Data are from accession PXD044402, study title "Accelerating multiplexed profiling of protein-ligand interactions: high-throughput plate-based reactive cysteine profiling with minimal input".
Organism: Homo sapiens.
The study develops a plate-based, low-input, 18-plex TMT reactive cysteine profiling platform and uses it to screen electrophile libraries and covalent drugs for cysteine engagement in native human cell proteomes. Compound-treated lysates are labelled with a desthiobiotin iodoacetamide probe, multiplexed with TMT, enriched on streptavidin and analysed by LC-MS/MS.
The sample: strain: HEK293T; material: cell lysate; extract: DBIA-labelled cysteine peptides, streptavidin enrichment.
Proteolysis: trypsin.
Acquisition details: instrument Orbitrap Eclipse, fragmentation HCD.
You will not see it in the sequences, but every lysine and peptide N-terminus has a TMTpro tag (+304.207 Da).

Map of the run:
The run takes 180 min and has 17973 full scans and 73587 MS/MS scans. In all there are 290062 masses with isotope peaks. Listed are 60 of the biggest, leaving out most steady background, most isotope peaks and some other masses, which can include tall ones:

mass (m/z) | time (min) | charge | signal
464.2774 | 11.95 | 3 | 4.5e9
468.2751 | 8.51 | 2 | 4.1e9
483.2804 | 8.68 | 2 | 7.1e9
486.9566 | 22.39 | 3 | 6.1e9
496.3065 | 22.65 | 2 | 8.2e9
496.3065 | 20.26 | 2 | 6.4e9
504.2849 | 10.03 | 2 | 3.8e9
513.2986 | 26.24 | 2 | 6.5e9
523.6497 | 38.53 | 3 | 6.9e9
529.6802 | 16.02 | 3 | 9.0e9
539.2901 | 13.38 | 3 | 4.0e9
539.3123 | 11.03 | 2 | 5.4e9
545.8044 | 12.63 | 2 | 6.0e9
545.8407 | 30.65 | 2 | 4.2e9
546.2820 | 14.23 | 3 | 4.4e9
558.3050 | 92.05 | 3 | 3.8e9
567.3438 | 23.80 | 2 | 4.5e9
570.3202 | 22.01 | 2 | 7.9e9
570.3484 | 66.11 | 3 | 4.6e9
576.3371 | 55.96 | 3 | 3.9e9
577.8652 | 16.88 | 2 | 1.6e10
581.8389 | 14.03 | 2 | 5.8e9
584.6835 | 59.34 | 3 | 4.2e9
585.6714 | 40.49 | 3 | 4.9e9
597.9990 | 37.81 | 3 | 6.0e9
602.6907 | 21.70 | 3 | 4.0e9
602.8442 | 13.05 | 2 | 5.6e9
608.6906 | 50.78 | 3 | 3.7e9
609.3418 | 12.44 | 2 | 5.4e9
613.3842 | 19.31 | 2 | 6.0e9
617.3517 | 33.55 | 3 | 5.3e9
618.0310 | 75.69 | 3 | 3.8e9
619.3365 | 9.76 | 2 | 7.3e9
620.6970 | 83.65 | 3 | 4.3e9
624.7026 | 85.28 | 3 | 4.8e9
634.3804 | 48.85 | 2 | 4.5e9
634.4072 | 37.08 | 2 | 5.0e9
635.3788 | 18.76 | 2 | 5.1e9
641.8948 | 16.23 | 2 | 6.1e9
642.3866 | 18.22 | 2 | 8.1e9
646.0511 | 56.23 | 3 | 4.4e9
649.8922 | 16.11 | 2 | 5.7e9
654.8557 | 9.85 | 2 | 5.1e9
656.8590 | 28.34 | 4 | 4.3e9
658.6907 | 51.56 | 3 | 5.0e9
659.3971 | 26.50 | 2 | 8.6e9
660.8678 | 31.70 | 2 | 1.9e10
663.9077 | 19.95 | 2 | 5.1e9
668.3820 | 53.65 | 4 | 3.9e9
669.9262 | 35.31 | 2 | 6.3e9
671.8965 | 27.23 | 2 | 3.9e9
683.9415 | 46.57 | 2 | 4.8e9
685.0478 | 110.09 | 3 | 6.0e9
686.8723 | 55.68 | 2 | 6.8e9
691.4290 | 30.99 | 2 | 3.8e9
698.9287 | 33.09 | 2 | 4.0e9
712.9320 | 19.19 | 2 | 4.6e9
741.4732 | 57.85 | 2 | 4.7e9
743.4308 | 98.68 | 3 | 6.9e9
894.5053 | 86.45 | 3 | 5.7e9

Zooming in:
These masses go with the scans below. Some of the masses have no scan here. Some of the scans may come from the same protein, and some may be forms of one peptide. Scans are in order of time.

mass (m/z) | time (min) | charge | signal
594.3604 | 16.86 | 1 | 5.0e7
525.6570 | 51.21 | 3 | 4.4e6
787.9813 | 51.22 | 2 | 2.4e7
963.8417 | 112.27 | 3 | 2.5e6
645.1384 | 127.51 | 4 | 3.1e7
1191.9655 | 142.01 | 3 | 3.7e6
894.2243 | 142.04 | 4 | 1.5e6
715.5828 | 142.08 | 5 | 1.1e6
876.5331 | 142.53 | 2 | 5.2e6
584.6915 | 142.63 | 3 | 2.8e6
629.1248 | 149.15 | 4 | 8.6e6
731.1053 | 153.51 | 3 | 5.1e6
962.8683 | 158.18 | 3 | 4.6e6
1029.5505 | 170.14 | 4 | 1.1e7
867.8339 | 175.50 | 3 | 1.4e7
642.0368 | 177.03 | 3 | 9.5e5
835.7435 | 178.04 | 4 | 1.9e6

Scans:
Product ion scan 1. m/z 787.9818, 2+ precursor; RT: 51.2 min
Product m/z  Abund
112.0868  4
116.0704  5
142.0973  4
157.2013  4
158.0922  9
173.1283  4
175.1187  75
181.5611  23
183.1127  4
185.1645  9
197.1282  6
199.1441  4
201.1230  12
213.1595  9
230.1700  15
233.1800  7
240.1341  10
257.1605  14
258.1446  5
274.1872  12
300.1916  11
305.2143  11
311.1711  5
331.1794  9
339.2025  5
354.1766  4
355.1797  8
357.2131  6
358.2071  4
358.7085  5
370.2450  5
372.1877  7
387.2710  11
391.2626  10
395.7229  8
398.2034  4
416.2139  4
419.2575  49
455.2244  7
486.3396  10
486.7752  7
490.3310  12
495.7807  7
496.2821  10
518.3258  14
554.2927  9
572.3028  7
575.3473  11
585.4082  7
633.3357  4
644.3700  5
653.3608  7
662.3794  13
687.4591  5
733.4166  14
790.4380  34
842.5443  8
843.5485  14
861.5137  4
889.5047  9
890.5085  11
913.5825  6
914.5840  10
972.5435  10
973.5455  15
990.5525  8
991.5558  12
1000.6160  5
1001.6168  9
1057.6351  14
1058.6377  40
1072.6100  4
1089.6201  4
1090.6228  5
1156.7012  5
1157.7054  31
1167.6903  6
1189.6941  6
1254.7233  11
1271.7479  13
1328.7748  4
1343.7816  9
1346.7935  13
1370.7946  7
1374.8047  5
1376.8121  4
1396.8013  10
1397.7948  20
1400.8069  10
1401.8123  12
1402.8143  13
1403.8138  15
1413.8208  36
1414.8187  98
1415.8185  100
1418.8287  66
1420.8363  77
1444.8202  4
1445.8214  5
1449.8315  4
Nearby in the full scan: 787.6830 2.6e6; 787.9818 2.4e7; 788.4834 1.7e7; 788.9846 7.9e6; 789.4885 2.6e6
Candidates, best first:
#1 NVGSAGVTVVIVR [0.99]
Protein: Phosphoserine aminotransferase (PSAT1, Q9Y617)
Matched peaks:
175.12 y1
274.19 y2
387.27 y3
486.34 y4
585.41 y5
842.54 y8
913.58 y9
1000.62 y10
1057.64 y11
1156.70 y12
419.26 b1
518.33 b2
575.35 b3
662.38 b4
733.42 b5
790.44 b6
889.50 b7
990.55 b8
1089.62 b9
158.09 y1-NH3
257.16 y2-NH3
370.25 y3-NH3
644.37 b4-H2O
972.54 b8-H2O
391.26 a1
490.33 a2
861.51 a7
240.13 internal-GVT-H2O
258.14 internal-GVT
300.19 internal-VTV
357.21 internal-GVTV
112.09 imm(R-NH3)
305.21 cleaved tag

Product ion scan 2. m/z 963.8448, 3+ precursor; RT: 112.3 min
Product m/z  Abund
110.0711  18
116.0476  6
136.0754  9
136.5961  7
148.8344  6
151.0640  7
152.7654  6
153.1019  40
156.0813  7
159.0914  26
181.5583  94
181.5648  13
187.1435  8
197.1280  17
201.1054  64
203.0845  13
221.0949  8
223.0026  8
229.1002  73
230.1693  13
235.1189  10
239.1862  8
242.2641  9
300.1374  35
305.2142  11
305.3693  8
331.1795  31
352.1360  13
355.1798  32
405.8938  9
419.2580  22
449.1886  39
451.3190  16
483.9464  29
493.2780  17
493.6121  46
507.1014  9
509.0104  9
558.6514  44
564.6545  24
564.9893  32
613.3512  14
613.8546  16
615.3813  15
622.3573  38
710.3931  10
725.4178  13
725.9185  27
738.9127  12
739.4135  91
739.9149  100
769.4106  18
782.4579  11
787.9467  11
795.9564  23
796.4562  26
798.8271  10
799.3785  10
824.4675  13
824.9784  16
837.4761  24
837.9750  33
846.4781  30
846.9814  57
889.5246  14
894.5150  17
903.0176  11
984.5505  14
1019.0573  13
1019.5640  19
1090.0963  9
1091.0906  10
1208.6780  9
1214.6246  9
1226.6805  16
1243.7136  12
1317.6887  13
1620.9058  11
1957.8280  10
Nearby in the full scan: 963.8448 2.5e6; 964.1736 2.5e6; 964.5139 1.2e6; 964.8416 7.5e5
Candidates, best first:
#1 NIGSNRPLSPHITIYSWSLPMAM [0.90]
Protein: Succinate dehydrogenase cytochrome b560 subunit, mitochondrial (SDHC, Q99643)
Matched peaks:
221.09 y2
352.14 y3
449.19 y4
419.26 b1
1243.71 b9
622.36 b9 2+
739.41 b11 2+
795.96 b12 2+
846.48 b13 2+
903.02 b14 2+
984.55 b15 2+
203.08 y2-H2O
1226.68 b9-NH3
613.35 b9-H2O 2+
837.48 b13-H2O 2+
837.98 b13-NH3 2+
894.52 b14-NH3 2+
1019.06 b16-H2O 2+
1019.56 b16-NH3 2+
300.14 internal-PMA
110.07 imm(H)
136.08 imm(Y)
159.09 imm(W)
305.21 cleaved tag
613.85 b9-H2O 2+ iso1
739.91 b11 2+ iso1
796.46 b12 2+ iso1
846.98 b13 2+ iso1

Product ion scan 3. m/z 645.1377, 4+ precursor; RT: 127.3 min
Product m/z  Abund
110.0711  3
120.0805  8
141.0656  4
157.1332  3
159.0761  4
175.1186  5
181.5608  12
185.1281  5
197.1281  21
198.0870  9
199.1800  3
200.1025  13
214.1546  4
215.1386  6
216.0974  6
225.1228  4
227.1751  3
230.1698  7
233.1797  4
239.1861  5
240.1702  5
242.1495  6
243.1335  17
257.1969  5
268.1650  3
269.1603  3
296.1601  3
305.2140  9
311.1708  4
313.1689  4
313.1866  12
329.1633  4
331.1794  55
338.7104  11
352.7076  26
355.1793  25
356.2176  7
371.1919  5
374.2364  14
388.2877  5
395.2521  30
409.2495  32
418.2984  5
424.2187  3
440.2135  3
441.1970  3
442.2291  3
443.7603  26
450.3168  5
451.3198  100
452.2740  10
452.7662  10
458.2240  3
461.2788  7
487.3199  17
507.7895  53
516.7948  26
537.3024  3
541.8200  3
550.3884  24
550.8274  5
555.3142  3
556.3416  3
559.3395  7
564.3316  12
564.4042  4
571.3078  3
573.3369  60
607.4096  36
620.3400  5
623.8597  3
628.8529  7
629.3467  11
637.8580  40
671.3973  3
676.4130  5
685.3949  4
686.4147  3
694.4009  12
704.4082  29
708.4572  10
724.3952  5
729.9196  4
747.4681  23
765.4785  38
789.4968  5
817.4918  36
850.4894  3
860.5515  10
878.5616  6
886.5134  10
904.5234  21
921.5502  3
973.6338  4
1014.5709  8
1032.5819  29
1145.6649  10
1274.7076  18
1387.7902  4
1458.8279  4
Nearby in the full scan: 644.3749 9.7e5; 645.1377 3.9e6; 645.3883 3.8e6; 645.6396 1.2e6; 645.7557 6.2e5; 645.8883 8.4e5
Candidates, best first: not identified

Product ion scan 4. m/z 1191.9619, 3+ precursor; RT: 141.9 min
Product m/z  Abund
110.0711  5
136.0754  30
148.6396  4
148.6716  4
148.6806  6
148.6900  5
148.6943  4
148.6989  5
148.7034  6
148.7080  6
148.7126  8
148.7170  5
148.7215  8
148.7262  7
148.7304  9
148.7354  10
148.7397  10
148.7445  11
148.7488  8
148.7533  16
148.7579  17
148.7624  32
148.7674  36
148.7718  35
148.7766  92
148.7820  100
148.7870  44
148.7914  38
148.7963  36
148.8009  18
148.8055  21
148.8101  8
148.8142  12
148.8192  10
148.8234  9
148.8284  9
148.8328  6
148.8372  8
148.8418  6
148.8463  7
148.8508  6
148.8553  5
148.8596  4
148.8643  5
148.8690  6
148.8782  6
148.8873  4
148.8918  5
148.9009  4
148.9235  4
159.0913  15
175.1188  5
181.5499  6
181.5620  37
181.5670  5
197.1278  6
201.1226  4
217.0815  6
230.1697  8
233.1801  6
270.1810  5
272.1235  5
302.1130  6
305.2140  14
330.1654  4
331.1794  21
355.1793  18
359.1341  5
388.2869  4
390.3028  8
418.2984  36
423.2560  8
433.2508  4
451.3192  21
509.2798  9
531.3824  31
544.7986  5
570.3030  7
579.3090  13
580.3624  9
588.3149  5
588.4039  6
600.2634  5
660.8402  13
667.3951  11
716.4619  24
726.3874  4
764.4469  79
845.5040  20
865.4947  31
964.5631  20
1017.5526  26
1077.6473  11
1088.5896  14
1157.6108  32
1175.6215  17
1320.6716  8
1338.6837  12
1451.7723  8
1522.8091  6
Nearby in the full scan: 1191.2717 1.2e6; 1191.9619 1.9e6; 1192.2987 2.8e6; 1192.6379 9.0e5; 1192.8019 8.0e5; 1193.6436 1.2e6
Candidates, best first:
#1 ILGQEGDASYLASEISTWDGVIVTPSEK [0.99]
Protein: Interleukin enhancer-binding factor 2 (ILF2, Q12905)
Matched peaks:
451.32 y1
580.36 y2
667.40 y3
764.45 y4
865.49 y5
433.25 y5 2+
964.56 y6
1077.65 y7
418.30 b1
531.38 b2
588.40 b3
716.46 b4
845.50 b5
1017.55 b7
1088.59 b8
1175.62 b9
1338.68 b10
1451.77 b11
1522.81 b12
1157.61 b9-H2O
1320.67 b10-H2O
390.30 a1
270.18 internal-GVI
272.12 internal-DGV
330.17 internal-SEI
359.13 internal-WDG
136.08 imm(Y)
159.09 imm(W)
305.21 cleaved tag

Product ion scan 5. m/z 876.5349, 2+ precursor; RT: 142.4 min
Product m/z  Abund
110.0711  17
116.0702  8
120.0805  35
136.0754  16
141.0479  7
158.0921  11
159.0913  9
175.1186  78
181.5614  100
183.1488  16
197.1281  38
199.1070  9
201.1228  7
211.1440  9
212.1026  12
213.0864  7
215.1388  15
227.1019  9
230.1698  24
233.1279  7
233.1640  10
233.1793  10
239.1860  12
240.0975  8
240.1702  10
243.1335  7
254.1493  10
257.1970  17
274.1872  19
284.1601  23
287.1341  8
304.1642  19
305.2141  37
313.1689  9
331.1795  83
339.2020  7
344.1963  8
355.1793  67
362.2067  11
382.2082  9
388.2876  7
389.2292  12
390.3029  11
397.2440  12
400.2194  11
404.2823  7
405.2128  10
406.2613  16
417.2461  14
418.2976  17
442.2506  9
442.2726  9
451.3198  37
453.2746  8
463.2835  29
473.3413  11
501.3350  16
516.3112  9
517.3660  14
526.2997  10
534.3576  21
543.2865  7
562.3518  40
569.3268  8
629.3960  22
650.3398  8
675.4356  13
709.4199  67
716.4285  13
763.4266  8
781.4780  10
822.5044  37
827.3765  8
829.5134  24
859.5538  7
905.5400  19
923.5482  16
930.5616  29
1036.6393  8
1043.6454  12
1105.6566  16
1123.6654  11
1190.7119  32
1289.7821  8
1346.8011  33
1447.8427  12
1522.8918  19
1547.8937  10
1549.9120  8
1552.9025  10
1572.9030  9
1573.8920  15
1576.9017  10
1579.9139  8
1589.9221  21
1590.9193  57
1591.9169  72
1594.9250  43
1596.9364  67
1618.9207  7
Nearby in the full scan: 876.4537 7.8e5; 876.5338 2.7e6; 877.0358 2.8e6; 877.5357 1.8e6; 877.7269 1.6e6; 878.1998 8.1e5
Candidates, best first:
#1 TGVFITLSIVLER [0.99]
Protein: Receptor-type tyrosine-protein phosphatase F (PTPRF, P10586) (or a close relative)
Matched peaks:
175.12 y1
304.16 y2
417.25 y3
516.31 y4
629.40 y5
716.43 y6
829.51 y7
930.56 y8
1043.65 y9
1190.71 y10
1289.78 y11
1346.80 y12
406.26 b1
463.28 b2
562.35 b3
709.42 b4
822.50 b5
923.55 b6
1036.64 b7
1123.67 b8
158.09 y1-NH3
287.13 y2-NH3
400.22 y3-NH3
905.54 b6-H2O
1105.66 b8-H2O
534.36 a3
344.20 internal-FIT-H2O
362.21 internal-FIT
120.08 imm(F)
305.21 cleaved tag

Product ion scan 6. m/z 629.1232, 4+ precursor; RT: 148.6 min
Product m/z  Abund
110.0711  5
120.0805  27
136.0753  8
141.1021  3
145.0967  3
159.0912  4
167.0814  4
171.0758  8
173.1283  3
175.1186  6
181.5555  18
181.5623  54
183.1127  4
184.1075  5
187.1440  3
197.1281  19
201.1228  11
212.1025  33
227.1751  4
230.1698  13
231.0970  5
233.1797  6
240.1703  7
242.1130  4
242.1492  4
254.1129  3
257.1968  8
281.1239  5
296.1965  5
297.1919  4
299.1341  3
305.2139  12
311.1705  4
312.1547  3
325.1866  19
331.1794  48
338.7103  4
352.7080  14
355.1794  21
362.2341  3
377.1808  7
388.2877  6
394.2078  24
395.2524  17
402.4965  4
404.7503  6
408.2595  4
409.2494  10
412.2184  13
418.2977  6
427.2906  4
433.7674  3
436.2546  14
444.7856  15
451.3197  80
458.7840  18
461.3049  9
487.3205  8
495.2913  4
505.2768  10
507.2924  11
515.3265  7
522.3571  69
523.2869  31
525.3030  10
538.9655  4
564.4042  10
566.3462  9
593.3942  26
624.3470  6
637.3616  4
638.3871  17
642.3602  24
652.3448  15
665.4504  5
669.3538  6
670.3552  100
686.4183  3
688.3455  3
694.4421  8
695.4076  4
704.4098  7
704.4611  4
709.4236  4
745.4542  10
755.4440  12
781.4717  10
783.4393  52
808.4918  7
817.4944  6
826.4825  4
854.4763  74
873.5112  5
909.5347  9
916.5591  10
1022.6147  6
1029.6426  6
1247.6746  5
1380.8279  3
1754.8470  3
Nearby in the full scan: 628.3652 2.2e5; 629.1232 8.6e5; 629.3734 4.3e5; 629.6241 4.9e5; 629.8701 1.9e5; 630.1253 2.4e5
Candidates, best first:
#1 MSFIAPNLSIIIGASTAAK [0.99]
Protein: U4/U6 small nuclear ribonucleoprotein Prp31 (PRPF31, Q8WWY3)
Matched peaks:
451.32 y1
522.36 y2
593.39 y3
694.44 y4
781.47 y5
909.53 y7
1022.61 y8
436.25 b1
523.29 b2
670.36 b3
783.44 b4
854.48 b5
505.28 b2-H2O
652.34 b3-H2O
1247.67 b9-H2O
408.26 a1
495.29 a2
642.36 a3
755.44 a4
826.48 a5
173.13 internal-LS-CO
183.11 internal-LS-H2O
184.11 internal-PN-CO
201.12 internal-LS
212.10 internal-PN
227.18 internal-II
242.15 internal-IGA
325.19 internal-PNL
412.22 internal-PNLS
427.29 internal-LSII
525.30 internal-PNLSI
638.39 internal-PNLSII
120.08 imm(F)
305.21 cleaved tag

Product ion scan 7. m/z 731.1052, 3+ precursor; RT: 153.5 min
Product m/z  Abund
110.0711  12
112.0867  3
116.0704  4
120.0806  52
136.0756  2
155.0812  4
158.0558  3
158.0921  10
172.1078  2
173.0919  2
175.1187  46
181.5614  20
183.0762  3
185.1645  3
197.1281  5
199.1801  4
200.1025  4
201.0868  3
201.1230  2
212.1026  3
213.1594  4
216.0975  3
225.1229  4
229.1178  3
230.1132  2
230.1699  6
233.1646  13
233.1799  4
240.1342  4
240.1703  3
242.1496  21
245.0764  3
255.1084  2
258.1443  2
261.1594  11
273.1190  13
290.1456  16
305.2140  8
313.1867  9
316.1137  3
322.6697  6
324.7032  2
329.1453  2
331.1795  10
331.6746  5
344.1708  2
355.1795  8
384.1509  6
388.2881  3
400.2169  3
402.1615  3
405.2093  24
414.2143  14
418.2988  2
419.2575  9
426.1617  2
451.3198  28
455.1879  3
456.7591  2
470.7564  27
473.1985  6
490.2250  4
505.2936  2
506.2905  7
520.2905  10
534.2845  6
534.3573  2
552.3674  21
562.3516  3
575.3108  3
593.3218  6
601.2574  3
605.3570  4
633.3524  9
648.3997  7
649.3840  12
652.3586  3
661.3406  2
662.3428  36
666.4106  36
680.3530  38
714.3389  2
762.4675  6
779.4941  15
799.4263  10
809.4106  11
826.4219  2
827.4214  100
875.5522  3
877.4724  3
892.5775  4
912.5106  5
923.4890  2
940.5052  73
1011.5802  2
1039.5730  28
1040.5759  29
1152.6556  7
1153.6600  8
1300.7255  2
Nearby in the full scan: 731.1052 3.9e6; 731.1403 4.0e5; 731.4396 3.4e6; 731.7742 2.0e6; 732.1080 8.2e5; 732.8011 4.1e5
Candidates, best first:
#1 NSSSFLVLFLINTK [0.99]
Protein: Protein GPR108 (GPR108, Q9NPR9)
Matched peaks:
451.32 y1
552.37 y2
666.41 y3
779.49 y4
892.58 y5
419.26 b1
506.29 b2
593.32 b3
680.35 b4
827.42 b5
940.51 b6
1039.57 b7
1152.66 b8
534.36 y2-H2O
648.40 y3-H2O
649.38 y3-NH3
324.70 y3-H2O 2+
762.47 y4-NH3
875.55 y5-NH3
575.31 b3-H2O
662.34 b4-H2O
809.41 b5-H2O
652.36 a4
799.43 a5
912.51 a6
1011.58 a7
185.16 internal-LV-CO
213.16 internal-LV
216.10 internal-NT
233.16 internal-FL-CO
261.16 internal-FL
120.08 imm(F)
305.21 cleaved tag
1040.58 b7 iso1
1153.66 b8 iso1

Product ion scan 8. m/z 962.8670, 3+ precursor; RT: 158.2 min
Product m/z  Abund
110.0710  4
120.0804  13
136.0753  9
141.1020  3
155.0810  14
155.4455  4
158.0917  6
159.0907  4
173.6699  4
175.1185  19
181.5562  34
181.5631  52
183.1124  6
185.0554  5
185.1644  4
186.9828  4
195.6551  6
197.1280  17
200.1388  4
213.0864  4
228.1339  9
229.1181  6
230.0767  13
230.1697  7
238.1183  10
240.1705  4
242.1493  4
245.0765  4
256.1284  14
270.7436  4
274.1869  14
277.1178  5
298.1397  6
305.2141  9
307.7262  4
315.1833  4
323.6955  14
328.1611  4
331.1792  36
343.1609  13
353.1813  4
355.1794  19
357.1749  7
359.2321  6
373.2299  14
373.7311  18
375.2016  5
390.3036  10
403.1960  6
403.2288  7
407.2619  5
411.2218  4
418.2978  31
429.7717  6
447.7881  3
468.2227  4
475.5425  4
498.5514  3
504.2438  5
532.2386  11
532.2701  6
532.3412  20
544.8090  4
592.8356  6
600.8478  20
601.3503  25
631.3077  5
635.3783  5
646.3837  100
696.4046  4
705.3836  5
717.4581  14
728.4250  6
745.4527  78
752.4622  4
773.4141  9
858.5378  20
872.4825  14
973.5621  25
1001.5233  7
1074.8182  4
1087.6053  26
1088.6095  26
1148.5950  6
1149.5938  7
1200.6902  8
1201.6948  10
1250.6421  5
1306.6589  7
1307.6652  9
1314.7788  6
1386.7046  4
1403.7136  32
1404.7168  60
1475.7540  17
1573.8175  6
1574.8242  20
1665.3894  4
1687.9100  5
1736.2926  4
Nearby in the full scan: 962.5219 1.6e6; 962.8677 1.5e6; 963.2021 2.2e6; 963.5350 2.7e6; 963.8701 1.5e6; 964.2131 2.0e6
Candidates, best first:
#1 INNVIDNLIVAPGTFEVQIEEVR [0.99]
Protein: Interleukin enhancer-binding factor 2 (ILF2, Q12905)
Matched peaks:
175.12 y1
274.19 y2
403.23 y3
532.27 y4
773.41 y6
872.48 y7
1001.52 y8
1148.60 y9
1306.66 y11
1403.71 y12
1573.82 y14
418.30 b1
532.34 b2
646.38 b3
745.45 b4
858.54 b5
973.56 b6
1087.61 b7
1200.69 b8
158.09 y1-NH3
728.43 b4-NH3
390.30 a1
717.46 a4
238.12 internal-PGT-H2O
256.13 internal-PGT
328.16 internal-NNV
343.16 internal-IDN
357.17 internal-EVQ
403.20 internal-PGTF
504.24 internal-FEVQ
532.24 internal-PGTFE
631.31 internal-PGTFEV
120.08 imm(F)
305.21 cleaved tag
1088.61 b7 iso1
1149.59 y9 iso1
1201.69 b8 iso1
1307.67 y11 iso1

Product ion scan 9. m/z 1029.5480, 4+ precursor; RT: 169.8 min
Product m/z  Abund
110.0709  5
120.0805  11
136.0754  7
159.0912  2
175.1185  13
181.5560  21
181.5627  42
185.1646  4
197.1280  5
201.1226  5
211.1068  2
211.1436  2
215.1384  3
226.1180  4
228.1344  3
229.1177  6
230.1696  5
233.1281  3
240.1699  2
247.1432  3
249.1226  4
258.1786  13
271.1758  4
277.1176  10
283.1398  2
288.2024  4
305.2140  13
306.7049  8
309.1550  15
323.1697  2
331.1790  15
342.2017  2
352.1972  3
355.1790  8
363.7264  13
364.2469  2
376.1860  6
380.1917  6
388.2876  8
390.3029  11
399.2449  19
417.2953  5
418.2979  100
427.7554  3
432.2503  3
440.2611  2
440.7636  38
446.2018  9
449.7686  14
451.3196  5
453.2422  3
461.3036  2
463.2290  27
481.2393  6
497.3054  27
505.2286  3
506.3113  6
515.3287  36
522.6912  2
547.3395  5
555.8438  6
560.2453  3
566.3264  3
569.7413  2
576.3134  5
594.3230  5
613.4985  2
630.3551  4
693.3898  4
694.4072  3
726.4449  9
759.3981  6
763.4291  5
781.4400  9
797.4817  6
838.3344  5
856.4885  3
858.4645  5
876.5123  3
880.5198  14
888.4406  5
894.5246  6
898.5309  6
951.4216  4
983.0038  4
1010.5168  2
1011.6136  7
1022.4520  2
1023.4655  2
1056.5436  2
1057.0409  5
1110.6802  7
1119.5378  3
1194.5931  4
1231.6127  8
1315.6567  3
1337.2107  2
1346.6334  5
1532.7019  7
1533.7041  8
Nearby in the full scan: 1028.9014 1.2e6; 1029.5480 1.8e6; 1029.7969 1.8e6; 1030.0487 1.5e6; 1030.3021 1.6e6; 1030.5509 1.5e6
Candidates, best first:
#1 IPPNATLVFEVELFEFKGEDLTEEEDGGIIR [0.99]
Protein: Peptidyl-prolyl cis-trans isomerase FKBP4 (FKBP4, Q02790)
Matched peaks:
175.12 y1
288.20 y2
515.33 y5
630.36 y6
759.40 y7
888.44 y8
1231.61 y11
1346.63 y12
1532.70 y14
983.00 y15 2+
1056.54 y16 2+
1194.59 y18 2+
1315.66 y20 2+
418.30 b1
726.44 b4
797.48 b5
898.53 b6
1011.61 b7
1110.68 b8
271.18 y2-NH3
880.52 b6-H2O
390.30 a1
228.13 internal-GGI
283.14 internal-PNA
309.16 internal-PPN
342.20 internal-VEL
376.19 internal-VFE
380.19 internal-PPNA
481.24 internal-PPNAT
505.23 internal-FEVE
594.32 internal-PPNATL
856.49 internal-FEFK
120.08 imm(F)
305.21 cleaved tag
1057.04 y16 2+ iso1
1533.70 y14 iso1

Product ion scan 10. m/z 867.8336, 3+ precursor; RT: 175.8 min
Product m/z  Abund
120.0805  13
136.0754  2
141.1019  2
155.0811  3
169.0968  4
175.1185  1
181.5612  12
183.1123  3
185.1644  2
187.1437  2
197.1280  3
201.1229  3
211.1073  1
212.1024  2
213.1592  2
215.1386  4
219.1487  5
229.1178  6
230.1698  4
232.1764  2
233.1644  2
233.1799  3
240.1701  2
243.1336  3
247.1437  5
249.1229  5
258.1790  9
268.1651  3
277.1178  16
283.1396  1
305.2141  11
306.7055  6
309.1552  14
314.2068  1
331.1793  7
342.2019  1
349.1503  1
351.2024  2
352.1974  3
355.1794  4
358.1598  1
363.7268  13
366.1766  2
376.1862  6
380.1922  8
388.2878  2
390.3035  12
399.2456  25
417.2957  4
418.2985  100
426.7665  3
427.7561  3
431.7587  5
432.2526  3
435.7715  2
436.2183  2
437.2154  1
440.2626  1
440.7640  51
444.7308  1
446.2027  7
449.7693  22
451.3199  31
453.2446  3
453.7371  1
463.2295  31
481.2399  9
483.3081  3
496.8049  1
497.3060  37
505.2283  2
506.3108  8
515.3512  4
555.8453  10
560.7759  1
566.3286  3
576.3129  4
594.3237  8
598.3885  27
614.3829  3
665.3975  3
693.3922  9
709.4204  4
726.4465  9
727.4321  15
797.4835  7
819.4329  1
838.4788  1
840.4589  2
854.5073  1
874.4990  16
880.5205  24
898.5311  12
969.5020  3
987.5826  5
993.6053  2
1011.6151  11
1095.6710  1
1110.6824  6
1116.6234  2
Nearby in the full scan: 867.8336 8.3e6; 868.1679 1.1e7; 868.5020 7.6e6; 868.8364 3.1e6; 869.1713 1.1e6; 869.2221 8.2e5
Compared with scan 9, this peptide measures about 1513.68 Da lighter. Recurring here: that scan's b1, b4, b5, b6, b7 and b8.
Candidates, best first:
#1 IPPNATLVFEVELFEFK [0.99]
Protein: Peptidyl-prolyl cis-trans isomerase FKBP4 (FKBP4, Q02790)
Matched peaks:
451.32 y1
598.39 y2
727.43 y3
874.50 y4
987.58 y5
1116.62 y6
418.30 b1
515.35 b2
726.45 b4
797.48 b5
898.53 b6
1011.62 b7
1110.68 b8
709.42 b4-NH3
880.52 b6-H2O
993.61 b7-H2O
390.30 a1
283.14 internal-PNA
309.16 internal-PPN
314.21 internal-TLV
342.20 internal-VEL
358.16 internal-EVE
376.19 internal-VFE
380.19 internal-PPNA
481.24 internal-PPNAT
505.23 internal-FEVE
594.32 internal-PPNATL
120.08 imm(F)
305.21 cleaved tag

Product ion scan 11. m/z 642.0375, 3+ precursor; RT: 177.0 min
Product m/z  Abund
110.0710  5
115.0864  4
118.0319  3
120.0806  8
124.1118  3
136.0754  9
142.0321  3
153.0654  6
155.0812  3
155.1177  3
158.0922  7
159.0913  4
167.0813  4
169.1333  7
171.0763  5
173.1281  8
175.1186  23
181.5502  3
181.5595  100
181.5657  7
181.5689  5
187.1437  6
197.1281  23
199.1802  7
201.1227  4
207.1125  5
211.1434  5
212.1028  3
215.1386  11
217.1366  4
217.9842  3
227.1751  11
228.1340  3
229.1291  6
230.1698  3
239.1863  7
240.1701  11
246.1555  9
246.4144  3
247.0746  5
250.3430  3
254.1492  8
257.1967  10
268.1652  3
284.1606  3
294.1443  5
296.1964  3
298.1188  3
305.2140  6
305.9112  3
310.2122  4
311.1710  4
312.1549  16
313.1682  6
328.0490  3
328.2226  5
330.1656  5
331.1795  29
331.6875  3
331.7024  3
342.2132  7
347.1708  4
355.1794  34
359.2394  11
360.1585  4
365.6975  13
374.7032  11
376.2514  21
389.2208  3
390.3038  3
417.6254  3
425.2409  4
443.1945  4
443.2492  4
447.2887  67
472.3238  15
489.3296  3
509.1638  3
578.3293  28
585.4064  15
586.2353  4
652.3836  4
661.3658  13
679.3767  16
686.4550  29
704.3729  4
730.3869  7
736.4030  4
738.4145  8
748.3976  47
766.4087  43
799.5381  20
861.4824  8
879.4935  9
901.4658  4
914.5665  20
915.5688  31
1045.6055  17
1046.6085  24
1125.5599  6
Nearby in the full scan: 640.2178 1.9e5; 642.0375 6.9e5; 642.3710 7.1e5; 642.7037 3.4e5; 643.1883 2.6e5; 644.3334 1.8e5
Candidates, best first:
#1 AAMTSLMDLTLLLAR [0.99]
Protein: Tubulin-specific chaperone D (TBCD, Q9BTW9)
Matched peaks:
175.12 y1
246.16 y2
359.24 y3
472.32 y4
585.41 y5
686.46 y6
799.54 y7
914.57 y8
1045.61 y9
376.25 b1
447.29 b2
578.33 b3
679.38 b4
766.41 b5
879.49 b6
1125.56 b8
158.09 y1-NH3
229.13 y2-NH3
342.21 y3-NH3
661.37 b4-H2O
748.40 b5-H2O
861.48 b6-H2O
738.41 a5
173.13 internal-SL-CO
187.14 internal-LT-CO
197.13 internal-LT-H2O
199.18 internal-LL-CO
201.12 internal-SL
215.14 internal-LT
227.18 internal-LL
247.07 internal-MD
310.21 internal-LTL-H2O
312.15 internal-DLT-H2O
328.22 internal-LTL
330.17 internal-DLT
360.16 internal-LMD
443.25 internal-DLTL
305.21 cleaved tag

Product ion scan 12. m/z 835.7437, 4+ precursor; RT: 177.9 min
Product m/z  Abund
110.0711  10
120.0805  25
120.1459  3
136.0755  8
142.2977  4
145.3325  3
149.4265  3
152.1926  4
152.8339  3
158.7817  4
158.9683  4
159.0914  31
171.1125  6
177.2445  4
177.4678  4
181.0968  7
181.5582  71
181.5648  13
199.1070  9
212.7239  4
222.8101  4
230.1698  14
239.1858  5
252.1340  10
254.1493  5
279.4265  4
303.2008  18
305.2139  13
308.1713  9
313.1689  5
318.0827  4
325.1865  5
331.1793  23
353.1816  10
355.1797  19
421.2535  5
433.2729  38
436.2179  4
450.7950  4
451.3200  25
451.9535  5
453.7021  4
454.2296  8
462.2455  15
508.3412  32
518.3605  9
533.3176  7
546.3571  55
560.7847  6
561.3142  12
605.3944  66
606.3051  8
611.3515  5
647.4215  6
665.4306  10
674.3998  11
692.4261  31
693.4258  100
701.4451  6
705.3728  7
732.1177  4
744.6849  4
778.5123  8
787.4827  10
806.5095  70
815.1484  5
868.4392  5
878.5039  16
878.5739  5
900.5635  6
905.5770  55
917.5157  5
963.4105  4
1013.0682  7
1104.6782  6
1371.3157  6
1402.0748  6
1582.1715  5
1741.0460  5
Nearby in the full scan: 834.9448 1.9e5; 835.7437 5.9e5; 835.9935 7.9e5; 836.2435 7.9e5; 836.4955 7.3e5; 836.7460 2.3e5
Candidates, best first:
#1 QLFLVPTATTWPGVAHVLLIWSPGK [0.90]
Protein: BLOC-2 complex member HPS6 (HPS6, Q86YV9)
Matched peaks:
451.32 y1
508.34 y2
605.39 y3
303.20 y3 2+
692.43 y4
878.50 y5
1104.68 y7
433.27 b1
546.36 b2
693.43 b3
806.51 b4
905.58 b5
518.36 a2
665.43 a3
778.51 a4
171.11 internal-VA
181.10 internal-PT-H2O
199.11 internal-PT
254.15 internal-PGV
308.17 internal-VAH
325.19 internal-PGVA
421.25 internal-AHVL
462.25 internal-PGVAH
561.31 internal-PGVAHV
110.07 imm(H)
120.08 imm(F)
159.09 imm(W)
305.21 cleaved tag

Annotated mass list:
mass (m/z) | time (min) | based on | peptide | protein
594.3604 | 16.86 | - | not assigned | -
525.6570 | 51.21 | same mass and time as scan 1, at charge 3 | NVGSAGVTVVIVR | PSAT1
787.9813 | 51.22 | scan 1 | NVGSAGVTVVIVR | PSAT1
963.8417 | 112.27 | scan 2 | NIGSNRPLSPHITIYSWSLPMAM | SDHC
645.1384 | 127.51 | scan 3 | not assigned | -
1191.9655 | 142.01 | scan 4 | ILGQEGDASYLASEISTWDGVIVTPSEK | ILF2
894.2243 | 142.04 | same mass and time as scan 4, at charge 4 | ILGQEGDASYLASEISTWDGVIVTPSEK | ILF2
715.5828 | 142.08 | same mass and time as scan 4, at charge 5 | ILGQEGDASYLASEISTWDGVIVTPSEK | ILF2
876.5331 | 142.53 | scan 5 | TGVFITLSIVLER | PTPRF (or a close relative)
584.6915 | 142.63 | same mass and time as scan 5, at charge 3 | TGVFITLSIVLER | PTPRF (or a close relative)
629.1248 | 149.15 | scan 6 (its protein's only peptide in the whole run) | MSFIAPNLSIIIGASTAAK | PRPF31 (rests on one peptide)
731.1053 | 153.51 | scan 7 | NSSSFLVLFLINTK | GPR108
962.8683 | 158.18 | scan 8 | INNVIDNLIVAPGTFEVQIEEVR | ILF2
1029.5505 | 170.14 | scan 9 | IPPNATLVFEVELFEFKGEDLTEEEDGGIIR | FKBP4
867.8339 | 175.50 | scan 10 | IPPNATLVFEVELFEFK | FKBP4
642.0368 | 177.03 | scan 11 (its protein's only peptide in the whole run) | AAMTSLMDLTLLLAR | TBCD (rests on one peptide)
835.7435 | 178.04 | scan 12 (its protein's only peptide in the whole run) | QLFLVPTATTWPGVAHVLLIWSPGK | HPS6 (rests on one peptide)

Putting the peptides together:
- Scans 4 and 8: 2 peptides of Interleukin enhancer-binding factor 2 (ILF2, Q12905). These scans cover residues 81-103 and 329-356 of its 390 residues.
- Scans 9 and 10: 2 peptides of Peptidyl-prolyl cis-trans isomerase FKBP4 (FKBP4, Q02790). These scans cover residues 122-152 of its 459 residues.